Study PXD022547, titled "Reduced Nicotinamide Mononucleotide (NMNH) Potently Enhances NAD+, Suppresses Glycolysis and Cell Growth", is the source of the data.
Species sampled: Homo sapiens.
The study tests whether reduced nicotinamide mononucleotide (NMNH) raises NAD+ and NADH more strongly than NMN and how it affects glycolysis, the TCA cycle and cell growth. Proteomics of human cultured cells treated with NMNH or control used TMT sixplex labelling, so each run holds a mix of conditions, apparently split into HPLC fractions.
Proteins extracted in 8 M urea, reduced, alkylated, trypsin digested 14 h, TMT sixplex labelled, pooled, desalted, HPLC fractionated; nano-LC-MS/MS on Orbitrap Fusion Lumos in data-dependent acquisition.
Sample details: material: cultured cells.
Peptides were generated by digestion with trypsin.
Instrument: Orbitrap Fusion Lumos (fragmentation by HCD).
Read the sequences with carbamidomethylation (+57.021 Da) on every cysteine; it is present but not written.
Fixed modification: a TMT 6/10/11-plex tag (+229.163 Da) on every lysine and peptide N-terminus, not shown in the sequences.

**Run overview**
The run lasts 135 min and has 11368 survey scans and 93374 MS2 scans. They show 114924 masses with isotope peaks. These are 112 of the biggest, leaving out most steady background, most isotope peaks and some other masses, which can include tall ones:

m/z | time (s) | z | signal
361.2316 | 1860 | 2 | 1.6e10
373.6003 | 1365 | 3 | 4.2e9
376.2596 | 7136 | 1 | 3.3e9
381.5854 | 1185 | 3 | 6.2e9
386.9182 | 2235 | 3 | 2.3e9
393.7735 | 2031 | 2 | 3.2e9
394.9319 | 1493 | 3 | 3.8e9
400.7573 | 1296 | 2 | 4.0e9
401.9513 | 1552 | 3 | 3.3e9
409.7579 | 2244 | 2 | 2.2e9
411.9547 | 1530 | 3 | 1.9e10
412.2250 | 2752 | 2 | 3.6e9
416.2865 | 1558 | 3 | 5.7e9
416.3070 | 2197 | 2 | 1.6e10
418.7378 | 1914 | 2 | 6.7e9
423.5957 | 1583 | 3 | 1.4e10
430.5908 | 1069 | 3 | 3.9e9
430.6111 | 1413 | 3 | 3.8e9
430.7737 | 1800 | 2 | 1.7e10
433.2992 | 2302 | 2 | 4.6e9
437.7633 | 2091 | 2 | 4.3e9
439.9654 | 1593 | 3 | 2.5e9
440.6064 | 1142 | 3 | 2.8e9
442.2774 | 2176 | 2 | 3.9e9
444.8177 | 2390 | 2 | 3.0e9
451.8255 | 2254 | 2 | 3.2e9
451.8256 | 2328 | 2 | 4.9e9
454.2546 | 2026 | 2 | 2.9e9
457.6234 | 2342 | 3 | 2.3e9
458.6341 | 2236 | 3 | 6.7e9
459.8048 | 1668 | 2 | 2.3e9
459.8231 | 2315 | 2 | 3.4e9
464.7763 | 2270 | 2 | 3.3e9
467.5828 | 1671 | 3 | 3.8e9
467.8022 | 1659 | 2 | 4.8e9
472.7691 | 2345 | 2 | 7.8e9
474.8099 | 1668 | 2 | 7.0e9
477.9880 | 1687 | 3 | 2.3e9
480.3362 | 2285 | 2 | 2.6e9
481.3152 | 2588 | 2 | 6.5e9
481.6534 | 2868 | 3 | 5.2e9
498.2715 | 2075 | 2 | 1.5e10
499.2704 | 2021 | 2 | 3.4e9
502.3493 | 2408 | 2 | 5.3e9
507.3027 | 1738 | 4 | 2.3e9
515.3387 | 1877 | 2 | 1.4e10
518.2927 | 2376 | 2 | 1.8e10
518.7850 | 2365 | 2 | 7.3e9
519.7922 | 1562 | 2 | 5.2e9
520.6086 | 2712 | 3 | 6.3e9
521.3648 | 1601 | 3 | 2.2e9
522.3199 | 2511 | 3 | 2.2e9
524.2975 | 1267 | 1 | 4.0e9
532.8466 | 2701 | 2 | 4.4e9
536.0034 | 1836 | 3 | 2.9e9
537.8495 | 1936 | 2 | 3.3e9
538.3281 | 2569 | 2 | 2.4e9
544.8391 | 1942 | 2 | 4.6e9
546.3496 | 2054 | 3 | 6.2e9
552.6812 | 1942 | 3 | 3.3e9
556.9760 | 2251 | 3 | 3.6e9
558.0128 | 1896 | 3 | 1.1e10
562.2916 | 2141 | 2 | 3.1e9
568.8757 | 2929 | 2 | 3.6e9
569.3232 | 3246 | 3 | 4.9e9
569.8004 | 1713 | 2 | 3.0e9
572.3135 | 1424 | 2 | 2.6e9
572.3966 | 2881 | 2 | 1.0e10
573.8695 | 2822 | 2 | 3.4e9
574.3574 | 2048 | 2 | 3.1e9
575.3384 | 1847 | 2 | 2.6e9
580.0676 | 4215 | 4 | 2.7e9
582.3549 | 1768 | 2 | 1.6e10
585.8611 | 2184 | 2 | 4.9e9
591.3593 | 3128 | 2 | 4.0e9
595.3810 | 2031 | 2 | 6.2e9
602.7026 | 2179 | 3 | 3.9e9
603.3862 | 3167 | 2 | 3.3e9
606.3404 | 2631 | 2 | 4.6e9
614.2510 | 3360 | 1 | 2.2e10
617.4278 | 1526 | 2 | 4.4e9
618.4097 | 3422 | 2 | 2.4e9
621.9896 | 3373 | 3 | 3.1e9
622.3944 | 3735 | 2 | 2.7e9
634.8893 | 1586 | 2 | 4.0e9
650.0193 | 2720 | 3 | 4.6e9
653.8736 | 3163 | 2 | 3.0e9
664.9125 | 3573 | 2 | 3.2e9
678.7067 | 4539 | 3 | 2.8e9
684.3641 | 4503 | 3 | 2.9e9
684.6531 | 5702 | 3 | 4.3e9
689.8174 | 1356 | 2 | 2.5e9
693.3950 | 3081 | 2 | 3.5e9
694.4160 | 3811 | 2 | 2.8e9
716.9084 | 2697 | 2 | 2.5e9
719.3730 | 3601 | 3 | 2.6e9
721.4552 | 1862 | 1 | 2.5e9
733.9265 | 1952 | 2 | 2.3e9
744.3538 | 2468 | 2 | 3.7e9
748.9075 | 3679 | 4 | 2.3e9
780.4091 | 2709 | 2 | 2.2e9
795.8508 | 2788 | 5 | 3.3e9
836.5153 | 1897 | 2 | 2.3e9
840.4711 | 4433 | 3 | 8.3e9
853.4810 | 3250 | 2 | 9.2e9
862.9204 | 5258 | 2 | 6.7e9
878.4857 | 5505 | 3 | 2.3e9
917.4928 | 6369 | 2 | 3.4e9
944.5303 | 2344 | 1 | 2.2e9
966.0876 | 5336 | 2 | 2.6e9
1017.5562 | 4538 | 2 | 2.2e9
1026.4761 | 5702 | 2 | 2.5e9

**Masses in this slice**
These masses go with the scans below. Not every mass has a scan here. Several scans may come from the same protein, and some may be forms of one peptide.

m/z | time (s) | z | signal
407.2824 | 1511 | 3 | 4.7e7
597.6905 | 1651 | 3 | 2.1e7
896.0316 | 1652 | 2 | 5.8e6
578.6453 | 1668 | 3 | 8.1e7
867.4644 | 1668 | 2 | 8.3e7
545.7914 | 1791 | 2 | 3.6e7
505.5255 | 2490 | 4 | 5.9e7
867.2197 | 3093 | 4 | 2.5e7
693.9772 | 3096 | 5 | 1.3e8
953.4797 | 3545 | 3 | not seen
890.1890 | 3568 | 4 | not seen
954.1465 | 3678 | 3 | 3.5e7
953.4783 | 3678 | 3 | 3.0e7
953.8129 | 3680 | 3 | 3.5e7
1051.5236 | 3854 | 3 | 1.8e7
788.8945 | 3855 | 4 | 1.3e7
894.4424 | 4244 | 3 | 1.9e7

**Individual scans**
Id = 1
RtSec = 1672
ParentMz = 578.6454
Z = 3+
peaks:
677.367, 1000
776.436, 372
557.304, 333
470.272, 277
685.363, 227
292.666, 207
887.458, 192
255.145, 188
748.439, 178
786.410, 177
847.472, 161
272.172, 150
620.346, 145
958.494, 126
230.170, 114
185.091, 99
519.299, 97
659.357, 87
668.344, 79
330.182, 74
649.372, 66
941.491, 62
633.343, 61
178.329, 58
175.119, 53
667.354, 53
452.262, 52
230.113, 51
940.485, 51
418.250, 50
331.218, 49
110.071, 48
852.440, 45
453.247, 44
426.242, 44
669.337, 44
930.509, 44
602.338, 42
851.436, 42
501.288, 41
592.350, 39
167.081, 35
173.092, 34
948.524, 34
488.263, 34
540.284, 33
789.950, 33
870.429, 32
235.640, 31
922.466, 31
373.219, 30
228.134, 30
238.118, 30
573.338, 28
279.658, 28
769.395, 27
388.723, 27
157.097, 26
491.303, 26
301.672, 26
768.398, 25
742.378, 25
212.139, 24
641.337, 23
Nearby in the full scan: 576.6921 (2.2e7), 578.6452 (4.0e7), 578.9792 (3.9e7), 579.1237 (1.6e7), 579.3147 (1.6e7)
Peak identities:
y1	175.119
y2	272.172
y3	373.219
y4	470.272
y4++	235.640
y5	557.304
y6	685.363
y7	786.410
y8	887.458
y9	958.494
b1	331.218
b2	418.250
b3	519.299
b4	620.346
b5	677.367
b6	776.436
b7	847.472
b8	948.524
y2-NH3	255.145
y4-H2O	452.262
y4-NH3	453.247
y5-NH3	540.284
y6-H2O	667.354
y7-H2O	768.398
y8-NH3	870.429
y9-H2O	940.485
b3-H2O	501.288
b4-H2O	602.338
b5-H2O	659.357
b8-H2O	930.509
a3	491.303
a4	592.350
a5	649.372
a6	748.439
int GV	157.097
int SP-H2O	167.081
int AT	173.092
int SP	185.091
int GVA	228.134
int TQ	230.113
intact tag	230.170
Best hit: TSTTGVATTQSPTPR
Estimated confidence: 99%
Competing matches: none
Protein: LIM domain only protein 7 (LMO7, Q8WWI1)

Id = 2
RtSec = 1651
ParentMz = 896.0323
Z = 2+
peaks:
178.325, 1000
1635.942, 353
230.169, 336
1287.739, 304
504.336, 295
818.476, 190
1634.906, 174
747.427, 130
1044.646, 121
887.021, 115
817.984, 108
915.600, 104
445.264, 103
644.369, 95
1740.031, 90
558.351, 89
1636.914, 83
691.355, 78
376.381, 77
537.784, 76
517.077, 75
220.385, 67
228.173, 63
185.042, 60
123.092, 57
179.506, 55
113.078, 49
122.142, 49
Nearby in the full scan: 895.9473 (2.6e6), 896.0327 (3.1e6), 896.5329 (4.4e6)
Peak identities:
y2	504.336
y4	747.427
b2	445.264
b3	558.351
b4	915.600
b5	1044.646
b7	1287.739
b7++	644.369
precursor-H2O++	887.021
intact tag	230.169
Best hit: SQLKEQDQK
Estimated confidence: 98%
Competing matches: none
Protein: LIM domain only protein 7 (LMO7, Q8WWI1)

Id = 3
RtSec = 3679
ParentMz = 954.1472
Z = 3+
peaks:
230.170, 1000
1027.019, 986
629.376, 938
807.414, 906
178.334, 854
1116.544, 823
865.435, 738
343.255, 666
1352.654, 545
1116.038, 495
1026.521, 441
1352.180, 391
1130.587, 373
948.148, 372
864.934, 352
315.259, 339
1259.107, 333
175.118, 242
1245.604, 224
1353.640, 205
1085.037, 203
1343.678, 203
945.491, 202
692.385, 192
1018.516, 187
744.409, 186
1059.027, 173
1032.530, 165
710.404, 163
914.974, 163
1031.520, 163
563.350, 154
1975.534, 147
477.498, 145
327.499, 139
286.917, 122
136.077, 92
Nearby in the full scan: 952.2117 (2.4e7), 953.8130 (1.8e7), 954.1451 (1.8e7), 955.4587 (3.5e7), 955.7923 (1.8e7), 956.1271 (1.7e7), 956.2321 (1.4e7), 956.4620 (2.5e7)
Peak identities:
y1	175.118
y5	629.376
y6	744.409
y9	1031.520
y10	1130.587
y11	1245.604
y17++	1026.521
b1	343.255
b4	692.385
b5	807.414
b12++	864.934
y15-H2O++	945.491
a1	315.259
imm Y	136.077
intact tag	230.170
b12++ M+1	865.435
y17++ M+1	1027.019
y9 M+1	1032.530
Best hit: IYGEN[+0.9840]GSKSMSDVSAEDVQNLR picked at isotope +2
Estimated confidence: 90%
Competing matches: none
Protein: LIM domain only protein 7 (LMO7, Q8WWI1)

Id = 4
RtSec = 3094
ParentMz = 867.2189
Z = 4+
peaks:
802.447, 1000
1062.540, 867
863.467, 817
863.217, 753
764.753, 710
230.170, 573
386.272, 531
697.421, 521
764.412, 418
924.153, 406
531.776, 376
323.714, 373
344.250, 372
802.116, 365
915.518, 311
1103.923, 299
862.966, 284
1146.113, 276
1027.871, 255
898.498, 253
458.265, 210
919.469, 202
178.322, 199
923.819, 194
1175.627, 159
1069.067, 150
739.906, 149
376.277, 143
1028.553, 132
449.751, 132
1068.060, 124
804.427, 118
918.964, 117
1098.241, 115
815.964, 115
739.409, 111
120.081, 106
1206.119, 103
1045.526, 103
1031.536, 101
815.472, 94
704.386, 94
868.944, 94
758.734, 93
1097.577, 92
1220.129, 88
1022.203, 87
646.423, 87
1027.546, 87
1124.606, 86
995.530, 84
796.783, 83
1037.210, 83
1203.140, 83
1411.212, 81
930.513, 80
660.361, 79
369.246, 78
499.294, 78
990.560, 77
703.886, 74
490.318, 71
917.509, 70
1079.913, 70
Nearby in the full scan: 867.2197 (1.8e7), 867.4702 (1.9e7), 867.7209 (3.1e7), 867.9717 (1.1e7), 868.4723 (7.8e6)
Peak identities:
y1	376.277
y2	490.318
y3	646.423
y3++	323.714
y6	915.518
y6++	458.265
y10++	660.361
y11++	703.886
y12++	739.409
y15++	918.964
y18+++	802.116
y21+++	923.819
y24+++	1027.546
b1	386.272
b4	697.421
b7	1062.540
b7++	531.776
b8	1175.627
b10++	815.472
b12++	930.513
b17++	1146.113
b17+++	764.412
y6-NH3	898.498
y6-NH3++	449.751
b7-NH3	1045.526
precursor-NH3++++	862.966
imm F	120.081
intact tag	230.170
y11++ M+1	704.386
y12++ M+1	739.906
b17+++ M+1	764.753
y18+++ M+1	802.447
precursor-NH3++++ M+1	863.217
precursor-NH3++++ M+2	863.467
y15++ M+1	919.469
y21+++ M+1	924.153
Best hit: RPVDSYDIPKTEEASSGFLPGDRNK
Estimated confidence: 99%
Competing matches: none
Protein: LIM domain only protein 7 (LMO7, Q8WWI1)

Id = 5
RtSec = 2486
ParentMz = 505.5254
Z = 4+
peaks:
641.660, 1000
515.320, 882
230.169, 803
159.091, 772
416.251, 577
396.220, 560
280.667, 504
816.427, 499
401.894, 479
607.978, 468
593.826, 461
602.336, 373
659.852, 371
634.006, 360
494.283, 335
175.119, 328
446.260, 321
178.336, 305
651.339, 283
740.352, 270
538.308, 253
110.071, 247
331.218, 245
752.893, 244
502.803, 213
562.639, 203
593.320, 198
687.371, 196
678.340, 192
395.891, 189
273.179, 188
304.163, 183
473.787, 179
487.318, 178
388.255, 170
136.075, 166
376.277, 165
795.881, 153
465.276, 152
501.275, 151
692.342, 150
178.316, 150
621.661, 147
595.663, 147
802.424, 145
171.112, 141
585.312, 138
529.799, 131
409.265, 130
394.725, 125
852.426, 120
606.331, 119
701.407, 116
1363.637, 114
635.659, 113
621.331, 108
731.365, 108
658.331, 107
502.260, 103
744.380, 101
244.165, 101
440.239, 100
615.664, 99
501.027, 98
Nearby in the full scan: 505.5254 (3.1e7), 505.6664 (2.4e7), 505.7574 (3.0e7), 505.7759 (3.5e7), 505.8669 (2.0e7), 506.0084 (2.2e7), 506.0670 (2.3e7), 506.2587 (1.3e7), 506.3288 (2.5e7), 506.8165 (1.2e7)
Peak identities:
y1	175.119
y4++	409.265
y4+++	273.179
y5++	473.787
y6++	538.308
y7++	602.336
y7+++	401.894
y8++	659.852
y8+++	440.239
y9++	752.893
y9+++	502.260
y10++	802.424
b1	416.251
b2	515.320
b4	816.427
b10+++	615.664
y5-NH3++	465.276
y6-NH3++	529.799
y7-NH3++	593.826
y8-NH3++	651.339
y9-NH3++	744.380
a1	388.255
precursor-H2O++++	501.027
precursor-NH3++++	501.275
imm W	159.091
intact tag	230.169
Best hit: WVWDQEEERKR
Estimated confidence: 99%
Competing matches: none
Protein: LIM domain only protein 7 (LMO7, Q8WWI1)

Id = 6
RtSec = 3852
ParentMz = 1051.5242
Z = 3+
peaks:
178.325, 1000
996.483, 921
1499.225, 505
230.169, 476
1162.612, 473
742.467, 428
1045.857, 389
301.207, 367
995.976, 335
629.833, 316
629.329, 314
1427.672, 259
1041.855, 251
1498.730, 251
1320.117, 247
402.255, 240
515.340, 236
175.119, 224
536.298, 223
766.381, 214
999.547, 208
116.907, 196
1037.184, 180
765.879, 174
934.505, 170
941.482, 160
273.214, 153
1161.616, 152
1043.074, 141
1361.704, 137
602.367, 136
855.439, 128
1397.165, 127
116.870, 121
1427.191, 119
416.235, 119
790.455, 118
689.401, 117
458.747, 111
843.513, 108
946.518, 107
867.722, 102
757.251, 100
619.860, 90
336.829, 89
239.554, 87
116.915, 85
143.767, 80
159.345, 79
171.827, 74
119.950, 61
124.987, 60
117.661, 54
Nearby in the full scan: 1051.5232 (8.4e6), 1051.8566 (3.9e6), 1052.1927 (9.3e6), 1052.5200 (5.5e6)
Peak identities:
y1	175.119
y9++	536.298
y11++	629.329
y14++	765.879
y18++	995.976
b1	301.207
b2	402.255
b3	515.340
b4	602.367
b5	689.401
b6	790.455
b8	934.505
b10	1162.612
y8-NH3	941.482
a1	273.214
precursor-NH3+++	1045.857
intact tag	230.169
y11++ M+1	629.833
y14++ M+1	766.381
Best hit: ATLSSTSGLDLMSESGEGEISPQREVSR
Estimated confidence: 90%
Competing matches: none
Protein: LIM domain only protein 7 (LMO7, Q8WWI1)

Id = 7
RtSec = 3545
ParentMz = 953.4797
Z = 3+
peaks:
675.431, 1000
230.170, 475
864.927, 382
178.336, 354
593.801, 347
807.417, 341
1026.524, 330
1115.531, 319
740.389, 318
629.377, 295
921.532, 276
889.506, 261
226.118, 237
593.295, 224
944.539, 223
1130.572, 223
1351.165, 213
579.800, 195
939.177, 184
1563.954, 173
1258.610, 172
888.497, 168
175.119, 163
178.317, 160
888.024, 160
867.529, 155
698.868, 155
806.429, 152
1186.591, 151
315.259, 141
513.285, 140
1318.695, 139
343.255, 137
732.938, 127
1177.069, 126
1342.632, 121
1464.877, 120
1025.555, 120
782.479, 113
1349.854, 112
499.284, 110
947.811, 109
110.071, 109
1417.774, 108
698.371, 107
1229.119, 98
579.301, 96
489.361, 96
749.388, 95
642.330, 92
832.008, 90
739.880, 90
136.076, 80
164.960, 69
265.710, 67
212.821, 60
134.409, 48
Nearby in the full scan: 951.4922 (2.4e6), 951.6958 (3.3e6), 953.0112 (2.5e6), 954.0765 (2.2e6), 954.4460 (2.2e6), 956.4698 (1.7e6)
Peak identities:
y1	175.119
y5	629.377
y10	1130.572
y17++	1026.524
y20++	1177.069
y21++	1258.610
b1	343.255
b5	807.417
b9++	698.371
b12++	864.927
b17++	1115.531
b19++	1229.119
y4-NH3	513.285
a1	315.259
precursor-NH3+++	947.811
imm Y	136.076
intact tag	230.170
b9++ M+1	698.868
Best hit: IYGEN[+0.9840]GSKSMSDVSAEDVQNLR
Estimated confidence: 70%
Competing matches: anything else [30%]
Protein: LIM domain only protein 7 (LMO7, Q8WWI1), if the peptide is right

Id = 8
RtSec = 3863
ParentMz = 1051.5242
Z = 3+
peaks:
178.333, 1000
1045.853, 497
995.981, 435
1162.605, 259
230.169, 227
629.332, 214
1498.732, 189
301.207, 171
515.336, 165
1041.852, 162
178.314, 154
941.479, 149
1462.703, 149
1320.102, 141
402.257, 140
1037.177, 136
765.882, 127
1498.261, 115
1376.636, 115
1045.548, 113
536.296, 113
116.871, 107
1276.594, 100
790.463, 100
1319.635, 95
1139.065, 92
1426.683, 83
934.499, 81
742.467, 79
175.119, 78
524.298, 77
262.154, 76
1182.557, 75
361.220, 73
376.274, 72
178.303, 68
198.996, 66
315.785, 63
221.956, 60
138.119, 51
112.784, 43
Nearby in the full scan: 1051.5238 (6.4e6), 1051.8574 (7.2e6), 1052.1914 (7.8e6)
The same precursor as scan 6 and at about the same time. Recurring here: scan 6's b6, b8, b10, y1, y9++, y11++, y14++ and y18++.
Peak identities:
y1	175.119
y2	262.154
y3	361.220
y9++	536.296
y11++	629.332
y14++	765.882
y18++	995.981
y25++	1319.635
y27++	1426.683
b1	301.207
b2	402.257
b3	515.336
b6	790.463
b8	934.499
b10	1162.605
y8-NH3	941.479
precursor-NH3+++	1045.853
intact tag	230.169
Best hit: ATLSSTSGLDLMSESGEGEISPQREVSR
Estimated confidence: 90%
Competing matches: none
Protein: LIM domain only protein 7 (LMO7, Q8WWI1)

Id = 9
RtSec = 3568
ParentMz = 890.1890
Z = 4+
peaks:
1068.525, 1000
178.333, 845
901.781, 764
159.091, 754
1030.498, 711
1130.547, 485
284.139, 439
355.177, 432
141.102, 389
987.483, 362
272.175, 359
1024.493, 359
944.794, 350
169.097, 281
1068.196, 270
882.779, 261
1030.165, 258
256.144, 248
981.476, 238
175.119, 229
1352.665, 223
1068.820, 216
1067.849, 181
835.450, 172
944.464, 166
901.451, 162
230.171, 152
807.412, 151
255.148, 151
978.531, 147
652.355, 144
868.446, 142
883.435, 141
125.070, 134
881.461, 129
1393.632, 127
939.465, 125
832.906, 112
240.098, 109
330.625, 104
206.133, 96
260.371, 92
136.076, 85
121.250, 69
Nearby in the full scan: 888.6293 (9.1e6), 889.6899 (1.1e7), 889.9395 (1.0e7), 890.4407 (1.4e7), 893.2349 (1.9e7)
Peak identities: -
Best hit: unidentified

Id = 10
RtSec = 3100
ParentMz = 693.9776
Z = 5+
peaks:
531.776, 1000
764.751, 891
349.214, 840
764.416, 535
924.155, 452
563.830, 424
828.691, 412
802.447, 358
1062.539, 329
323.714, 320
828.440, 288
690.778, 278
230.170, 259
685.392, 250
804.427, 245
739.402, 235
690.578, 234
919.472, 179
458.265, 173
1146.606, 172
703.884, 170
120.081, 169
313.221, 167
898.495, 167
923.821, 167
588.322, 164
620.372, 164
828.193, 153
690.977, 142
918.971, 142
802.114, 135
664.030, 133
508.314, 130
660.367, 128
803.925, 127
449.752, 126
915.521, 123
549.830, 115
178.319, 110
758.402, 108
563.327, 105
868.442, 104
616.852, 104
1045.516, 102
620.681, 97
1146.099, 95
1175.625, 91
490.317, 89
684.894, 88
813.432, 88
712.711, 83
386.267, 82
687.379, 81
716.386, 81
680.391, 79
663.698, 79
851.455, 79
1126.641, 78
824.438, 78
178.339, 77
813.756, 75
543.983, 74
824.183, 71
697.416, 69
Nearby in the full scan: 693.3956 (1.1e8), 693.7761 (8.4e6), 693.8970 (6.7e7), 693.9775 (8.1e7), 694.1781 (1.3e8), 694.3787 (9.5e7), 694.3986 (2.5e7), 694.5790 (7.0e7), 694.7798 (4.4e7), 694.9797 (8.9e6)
Same neutral mass as scan 4, at another charge and at about the same time. Shared peaks include scan 4's y6, y6++, y10++, y11++, y12++, y15++, y18+++ and y21+++.
Peak identities:
y2	490.317
y3++	323.714
y6	915.521
y6++	458.265
y9++	616.852
y10++	660.367
y11++	703.884
y12++	739.402
y13++	803.925
y14++	868.442
y15++	918.971
y18+++	802.114
y21+++	923.821
b1	386.267
b4	697.416
b4++	349.214
b7	1062.539
b7++	531.776
b8	1175.625
b8++	588.322
b10+++	543.983
b12+++	620.681
b13+++	663.698
b14+++	687.379
b15+++	716.386
b17++	1146.099
b18+++	813.432
y6-NH3	898.495
y6-NH3++	449.752
b4-NH3	680.391
b7-NH3	1045.516
precursor-NH3^5	690.578
imm F	120.081
intact tag	230.170
b13+++ M+1	664.030
precursor-NH3^5 M+1	690.778
precursor-NH3^5 M+2	690.977
y18+++ M+1	802.447
y13++ M+1	804.427
y15++ M+1	919.472
y21+++ M+1	924.155
b17++ M+1	1146.606
Best hit: RPVDSYDIPKTEEASSGFLPGDRNK
Estimated confidence: 99%
Competing matches: none
Protein: LIM domain only protein 7 (LMO7, Q8WWI1)

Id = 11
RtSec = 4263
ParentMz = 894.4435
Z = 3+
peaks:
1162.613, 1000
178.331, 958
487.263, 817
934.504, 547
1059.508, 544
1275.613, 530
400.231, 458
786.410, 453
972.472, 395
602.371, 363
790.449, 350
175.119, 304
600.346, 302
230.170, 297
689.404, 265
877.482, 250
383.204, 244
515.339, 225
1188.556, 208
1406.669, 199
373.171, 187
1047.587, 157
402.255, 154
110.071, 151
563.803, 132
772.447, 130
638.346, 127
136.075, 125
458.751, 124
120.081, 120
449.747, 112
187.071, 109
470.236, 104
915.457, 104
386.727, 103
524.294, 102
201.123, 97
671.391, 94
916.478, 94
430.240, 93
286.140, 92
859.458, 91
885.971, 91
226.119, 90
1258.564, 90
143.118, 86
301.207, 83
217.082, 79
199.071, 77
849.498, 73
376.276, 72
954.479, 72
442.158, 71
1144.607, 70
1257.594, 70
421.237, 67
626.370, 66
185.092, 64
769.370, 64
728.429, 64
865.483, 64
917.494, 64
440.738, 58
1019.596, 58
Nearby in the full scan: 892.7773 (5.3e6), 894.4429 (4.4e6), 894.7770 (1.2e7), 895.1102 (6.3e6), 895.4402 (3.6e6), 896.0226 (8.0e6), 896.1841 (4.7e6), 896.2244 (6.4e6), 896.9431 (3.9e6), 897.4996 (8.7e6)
Against scan 6, the neutral mass is about 471.24 Da lighter. Shared peaks include that scan's b2, b3, b4, b5, b6, b8, b10 and y1.
Peak identities:
y1	175.119
y3	400.231
y4	487.263
y5	600.346
y7	786.410
y8	915.457
y9	972.472
y10	1059.508
y11	1188.556
b1	301.207
b2	402.255
b3	515.339
b4	602.371
b5	689.404
b6	790.449
b7	877.482
b8	934.504
b9	1047.587
b10	1162.613
y3-NH3	383.204
y4-NH3	470.236
y12-NH3	1258.564
b5-H2O	671.391
b6-H2O	772.447
b10-H2O	1144.607
a9	1019.596
int SP	185.092
int GE	187.071
int SE-H2O	199.071
int LS	201.123
int SE	217.082
int PQ	226.119
int GLD	286.140
int SGLD	373.171
intact tag	230.170
Best hit: ATLSSTSGLDLMSESGEGEISPQR
Estimated confidence: 99%
Competing matches: none
Protein: LIM domain only protein 7 (LMO7, Q8WWI1)

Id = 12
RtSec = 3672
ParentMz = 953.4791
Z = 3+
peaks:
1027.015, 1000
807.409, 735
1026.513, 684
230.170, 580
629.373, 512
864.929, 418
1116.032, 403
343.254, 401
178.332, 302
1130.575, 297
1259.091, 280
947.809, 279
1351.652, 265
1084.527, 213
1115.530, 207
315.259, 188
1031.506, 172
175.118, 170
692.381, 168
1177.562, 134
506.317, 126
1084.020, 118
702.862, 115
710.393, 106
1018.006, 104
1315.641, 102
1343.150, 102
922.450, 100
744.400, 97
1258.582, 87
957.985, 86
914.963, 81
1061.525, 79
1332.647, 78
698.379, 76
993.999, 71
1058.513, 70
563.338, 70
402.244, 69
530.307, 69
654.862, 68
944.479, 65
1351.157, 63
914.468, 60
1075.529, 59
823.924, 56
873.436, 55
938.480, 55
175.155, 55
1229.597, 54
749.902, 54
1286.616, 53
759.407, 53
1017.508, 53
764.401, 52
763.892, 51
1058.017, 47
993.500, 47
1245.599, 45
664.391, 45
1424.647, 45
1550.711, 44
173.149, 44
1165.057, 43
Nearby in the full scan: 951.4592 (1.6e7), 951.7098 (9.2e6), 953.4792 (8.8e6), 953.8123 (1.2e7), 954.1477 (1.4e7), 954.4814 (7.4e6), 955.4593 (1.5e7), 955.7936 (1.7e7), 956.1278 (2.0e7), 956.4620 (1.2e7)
Peak identities:
y1	175.118
y3	402.244
y4	530.307
y5	629.373
y6	744.400
y7	873.436
y8	944.479
y9	1031.506
y10	1130.575
y11	1245.599
y12	1332.647
y14	1550.711
y17++	1026.513
y18++	1084.020
y21++	1258.582
b1	343.254
b2	506.317
b3	563.338
b4	692.381
b5	807.409
b8++	654.862
b9++	698.379
b10++	763.892
b12++	864.929
b13++	914.468
b14++	957.985
b15++	993.500
b16++	1058.017
b17++	1115.530
b18++	1165.057
y17-H2O++	1017.508
y17-NH3++	1018.006
a1	315.259
a4	664.391
precursor-NH3+++	947.809
intact tag	230.170
b10++ M+1	764.401
b13++ M+1	914.963
b15++ M+1	993.999
y17++ M+1	1027.015
b16++ M+1	1058.513
y18++ M+1	1084.527
b17++ M+1	1116.032
Best hit: IYGEN[+0.9840]GSKSMSDVSAEDVQNLR
Estimated confidence: 99%
Competing matches: none
Protein: LIM domain only protein 7 (LMO7, Q8WWI1)

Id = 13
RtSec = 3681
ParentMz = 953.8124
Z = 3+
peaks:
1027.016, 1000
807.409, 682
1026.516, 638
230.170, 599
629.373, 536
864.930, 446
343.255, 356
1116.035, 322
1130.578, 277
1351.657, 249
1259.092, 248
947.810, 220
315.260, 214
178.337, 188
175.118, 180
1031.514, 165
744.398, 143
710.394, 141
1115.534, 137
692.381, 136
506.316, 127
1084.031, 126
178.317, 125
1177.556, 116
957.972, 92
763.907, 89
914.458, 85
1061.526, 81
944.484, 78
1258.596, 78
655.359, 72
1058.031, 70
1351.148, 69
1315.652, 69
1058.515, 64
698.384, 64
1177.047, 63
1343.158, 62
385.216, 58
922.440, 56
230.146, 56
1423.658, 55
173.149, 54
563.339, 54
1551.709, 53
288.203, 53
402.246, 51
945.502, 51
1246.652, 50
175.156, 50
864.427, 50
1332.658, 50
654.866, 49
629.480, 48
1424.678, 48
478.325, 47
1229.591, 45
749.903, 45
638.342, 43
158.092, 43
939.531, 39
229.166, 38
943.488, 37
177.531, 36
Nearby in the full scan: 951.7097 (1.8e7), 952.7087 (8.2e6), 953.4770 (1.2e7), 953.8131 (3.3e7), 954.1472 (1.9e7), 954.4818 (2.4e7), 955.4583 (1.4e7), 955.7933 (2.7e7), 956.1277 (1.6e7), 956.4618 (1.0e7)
Peak identities:
y1	175.118
y2	288.203
y3	402.246
y5	629.373
y6	744.398
y8	944.484
y9	1031.514
y10	1130.578
y12	1332.658
y17++	1026.516
y18++	1084.031
y20++	1177.047
y21++	1258.596
b1	343.255
b2	506.316
b3	563.339
b4	692.381
b5	807.409
b6	864.427
b8++	654.866
b9++	698.384
b10++	763.907
b12++	864.930
b13++	914.458
b14++	957.972
b16++	1058.031
b17++	1115.534
y1-NH3	158.092
y3-NH3	385.216
a1	315.260
a2	478.325
precursor-NH3+++	947.810
intact tag	230.170
y17++ M+1	1027.016
b17++ M+1	1116.035
y20++ M+1	1177.556
y21++ M+1	1259.092
Best hit: IYGEN[+0.9840]GSKSMSDVSAEDVQNLR picked at isotope +1
Estimated confidence: 90%
Competing matches: none
Protein: LIM domain only protein 7 (LMO7, Q8WWI1)

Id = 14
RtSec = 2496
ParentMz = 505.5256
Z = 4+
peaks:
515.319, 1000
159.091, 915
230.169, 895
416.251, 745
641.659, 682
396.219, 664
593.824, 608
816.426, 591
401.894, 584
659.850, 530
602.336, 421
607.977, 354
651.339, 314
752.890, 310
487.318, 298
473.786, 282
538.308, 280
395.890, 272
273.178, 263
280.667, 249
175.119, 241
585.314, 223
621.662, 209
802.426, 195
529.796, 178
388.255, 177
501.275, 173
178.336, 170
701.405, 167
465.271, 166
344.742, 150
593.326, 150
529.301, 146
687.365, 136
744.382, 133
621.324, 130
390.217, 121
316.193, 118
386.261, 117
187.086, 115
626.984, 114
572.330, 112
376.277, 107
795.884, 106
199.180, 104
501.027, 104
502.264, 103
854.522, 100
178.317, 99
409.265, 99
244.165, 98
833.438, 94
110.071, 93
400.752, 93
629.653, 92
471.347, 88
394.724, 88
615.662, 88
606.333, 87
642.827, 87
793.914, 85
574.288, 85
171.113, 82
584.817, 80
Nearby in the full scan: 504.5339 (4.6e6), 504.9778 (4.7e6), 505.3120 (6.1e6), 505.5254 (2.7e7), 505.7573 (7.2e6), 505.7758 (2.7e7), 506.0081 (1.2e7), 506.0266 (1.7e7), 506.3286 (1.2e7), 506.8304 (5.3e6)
Same precursor as scan 5 and at about the same time. Shared peaks include that scan's y5++, y6++, y7++, y7+++, y8++, y9++, y9+++ and y10++.
Peak identities:
y1	175.119
y3++	344.742
y4++	409.265
y4+++	273.178
y5++	473.786
y5+++	316.193
y6++	538.308
y7++	602.336
y7+++	401.894
y8++	659.850
y9++	752.890
y9+++	502.264
y10++	802.426
b1	416.251
b2	515.319
b3	701.405
b4	816.426
b10+++	615.662
y4-NH3++	400.752
y5-NH3++	465.271
y6-H2O++	529.301
y6-NH3++	529.796
y7-H2O++	593.326
y7-NH3++	593.824
y8-NH3++	651.339
y9-NH3++	744.382
y10-NH3++	793.914
a1	388.255
precursor-H2O++++	501.027
precursor-NH3++++	501.275
imm W	159.091
intact tag	230.169
Best hit: WVWDQEEERKR
Estimated confidence: 99%
Competing matches: none
Protein: LIM domain only protein 7 (LMO7, Q8WWI1)

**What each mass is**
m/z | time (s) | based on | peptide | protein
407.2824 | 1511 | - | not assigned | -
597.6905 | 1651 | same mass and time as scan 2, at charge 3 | SQLKEQDQK | LMO7
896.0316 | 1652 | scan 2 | SQLKEQDQK | LMO7
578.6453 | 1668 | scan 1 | TSTTGVATTQSPTPR | LMO7
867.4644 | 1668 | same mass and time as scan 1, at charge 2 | TSTTGVATTQSPTPR | LMO7
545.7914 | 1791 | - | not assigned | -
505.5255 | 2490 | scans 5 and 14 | WVWDQEEERKR | LMO7
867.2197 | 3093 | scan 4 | RPVDSYDIPKTEEASSGFLPGDRNK | LMO7
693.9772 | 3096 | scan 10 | RPVDSYDIPKTEEASSGFLPGDRNK | LMO7
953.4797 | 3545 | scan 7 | IYGEN[+0.9840]GSKSMSDVSAEDVQNLR (uncertain) | LMO7, if the peptide is right
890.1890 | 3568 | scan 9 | not assigned | -
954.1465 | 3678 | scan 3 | IYGEN[+0.9840]GSKSMSDVSAEDVQNLR picked at isotope +2 | LMO7
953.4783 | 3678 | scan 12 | IYGEN[+0.9840]GSKSMSDVSAEDVQNLR | LMO7
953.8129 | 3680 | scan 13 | IYGEN[+0.9840]GSKSMSDVSAEDVQNLR picked at isotope +1 | LMO7
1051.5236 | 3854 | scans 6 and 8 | ATLSSTSGLDLMSESGEGEISPQREVSR | LMO7
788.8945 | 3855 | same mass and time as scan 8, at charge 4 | ATLSSTSGLDLMSESGEGEISPQREVSR | LMO7
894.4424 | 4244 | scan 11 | ATLSSTSGLDLMSESGEGEISPQR | LMO7

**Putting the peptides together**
- Scans 1, 2, 3, 4, 5, 6, 8, 10, 11, 12, 13 and 14: 7 peptides of LIM domain only protein 7 (LMO7, Q8WWI1). These scans cover residues 696-717, 729-737, 1006-1033, 1223-1233, 1396-1420 and 1576-1590 of its 1683 residues. Scan 7 may belong here too.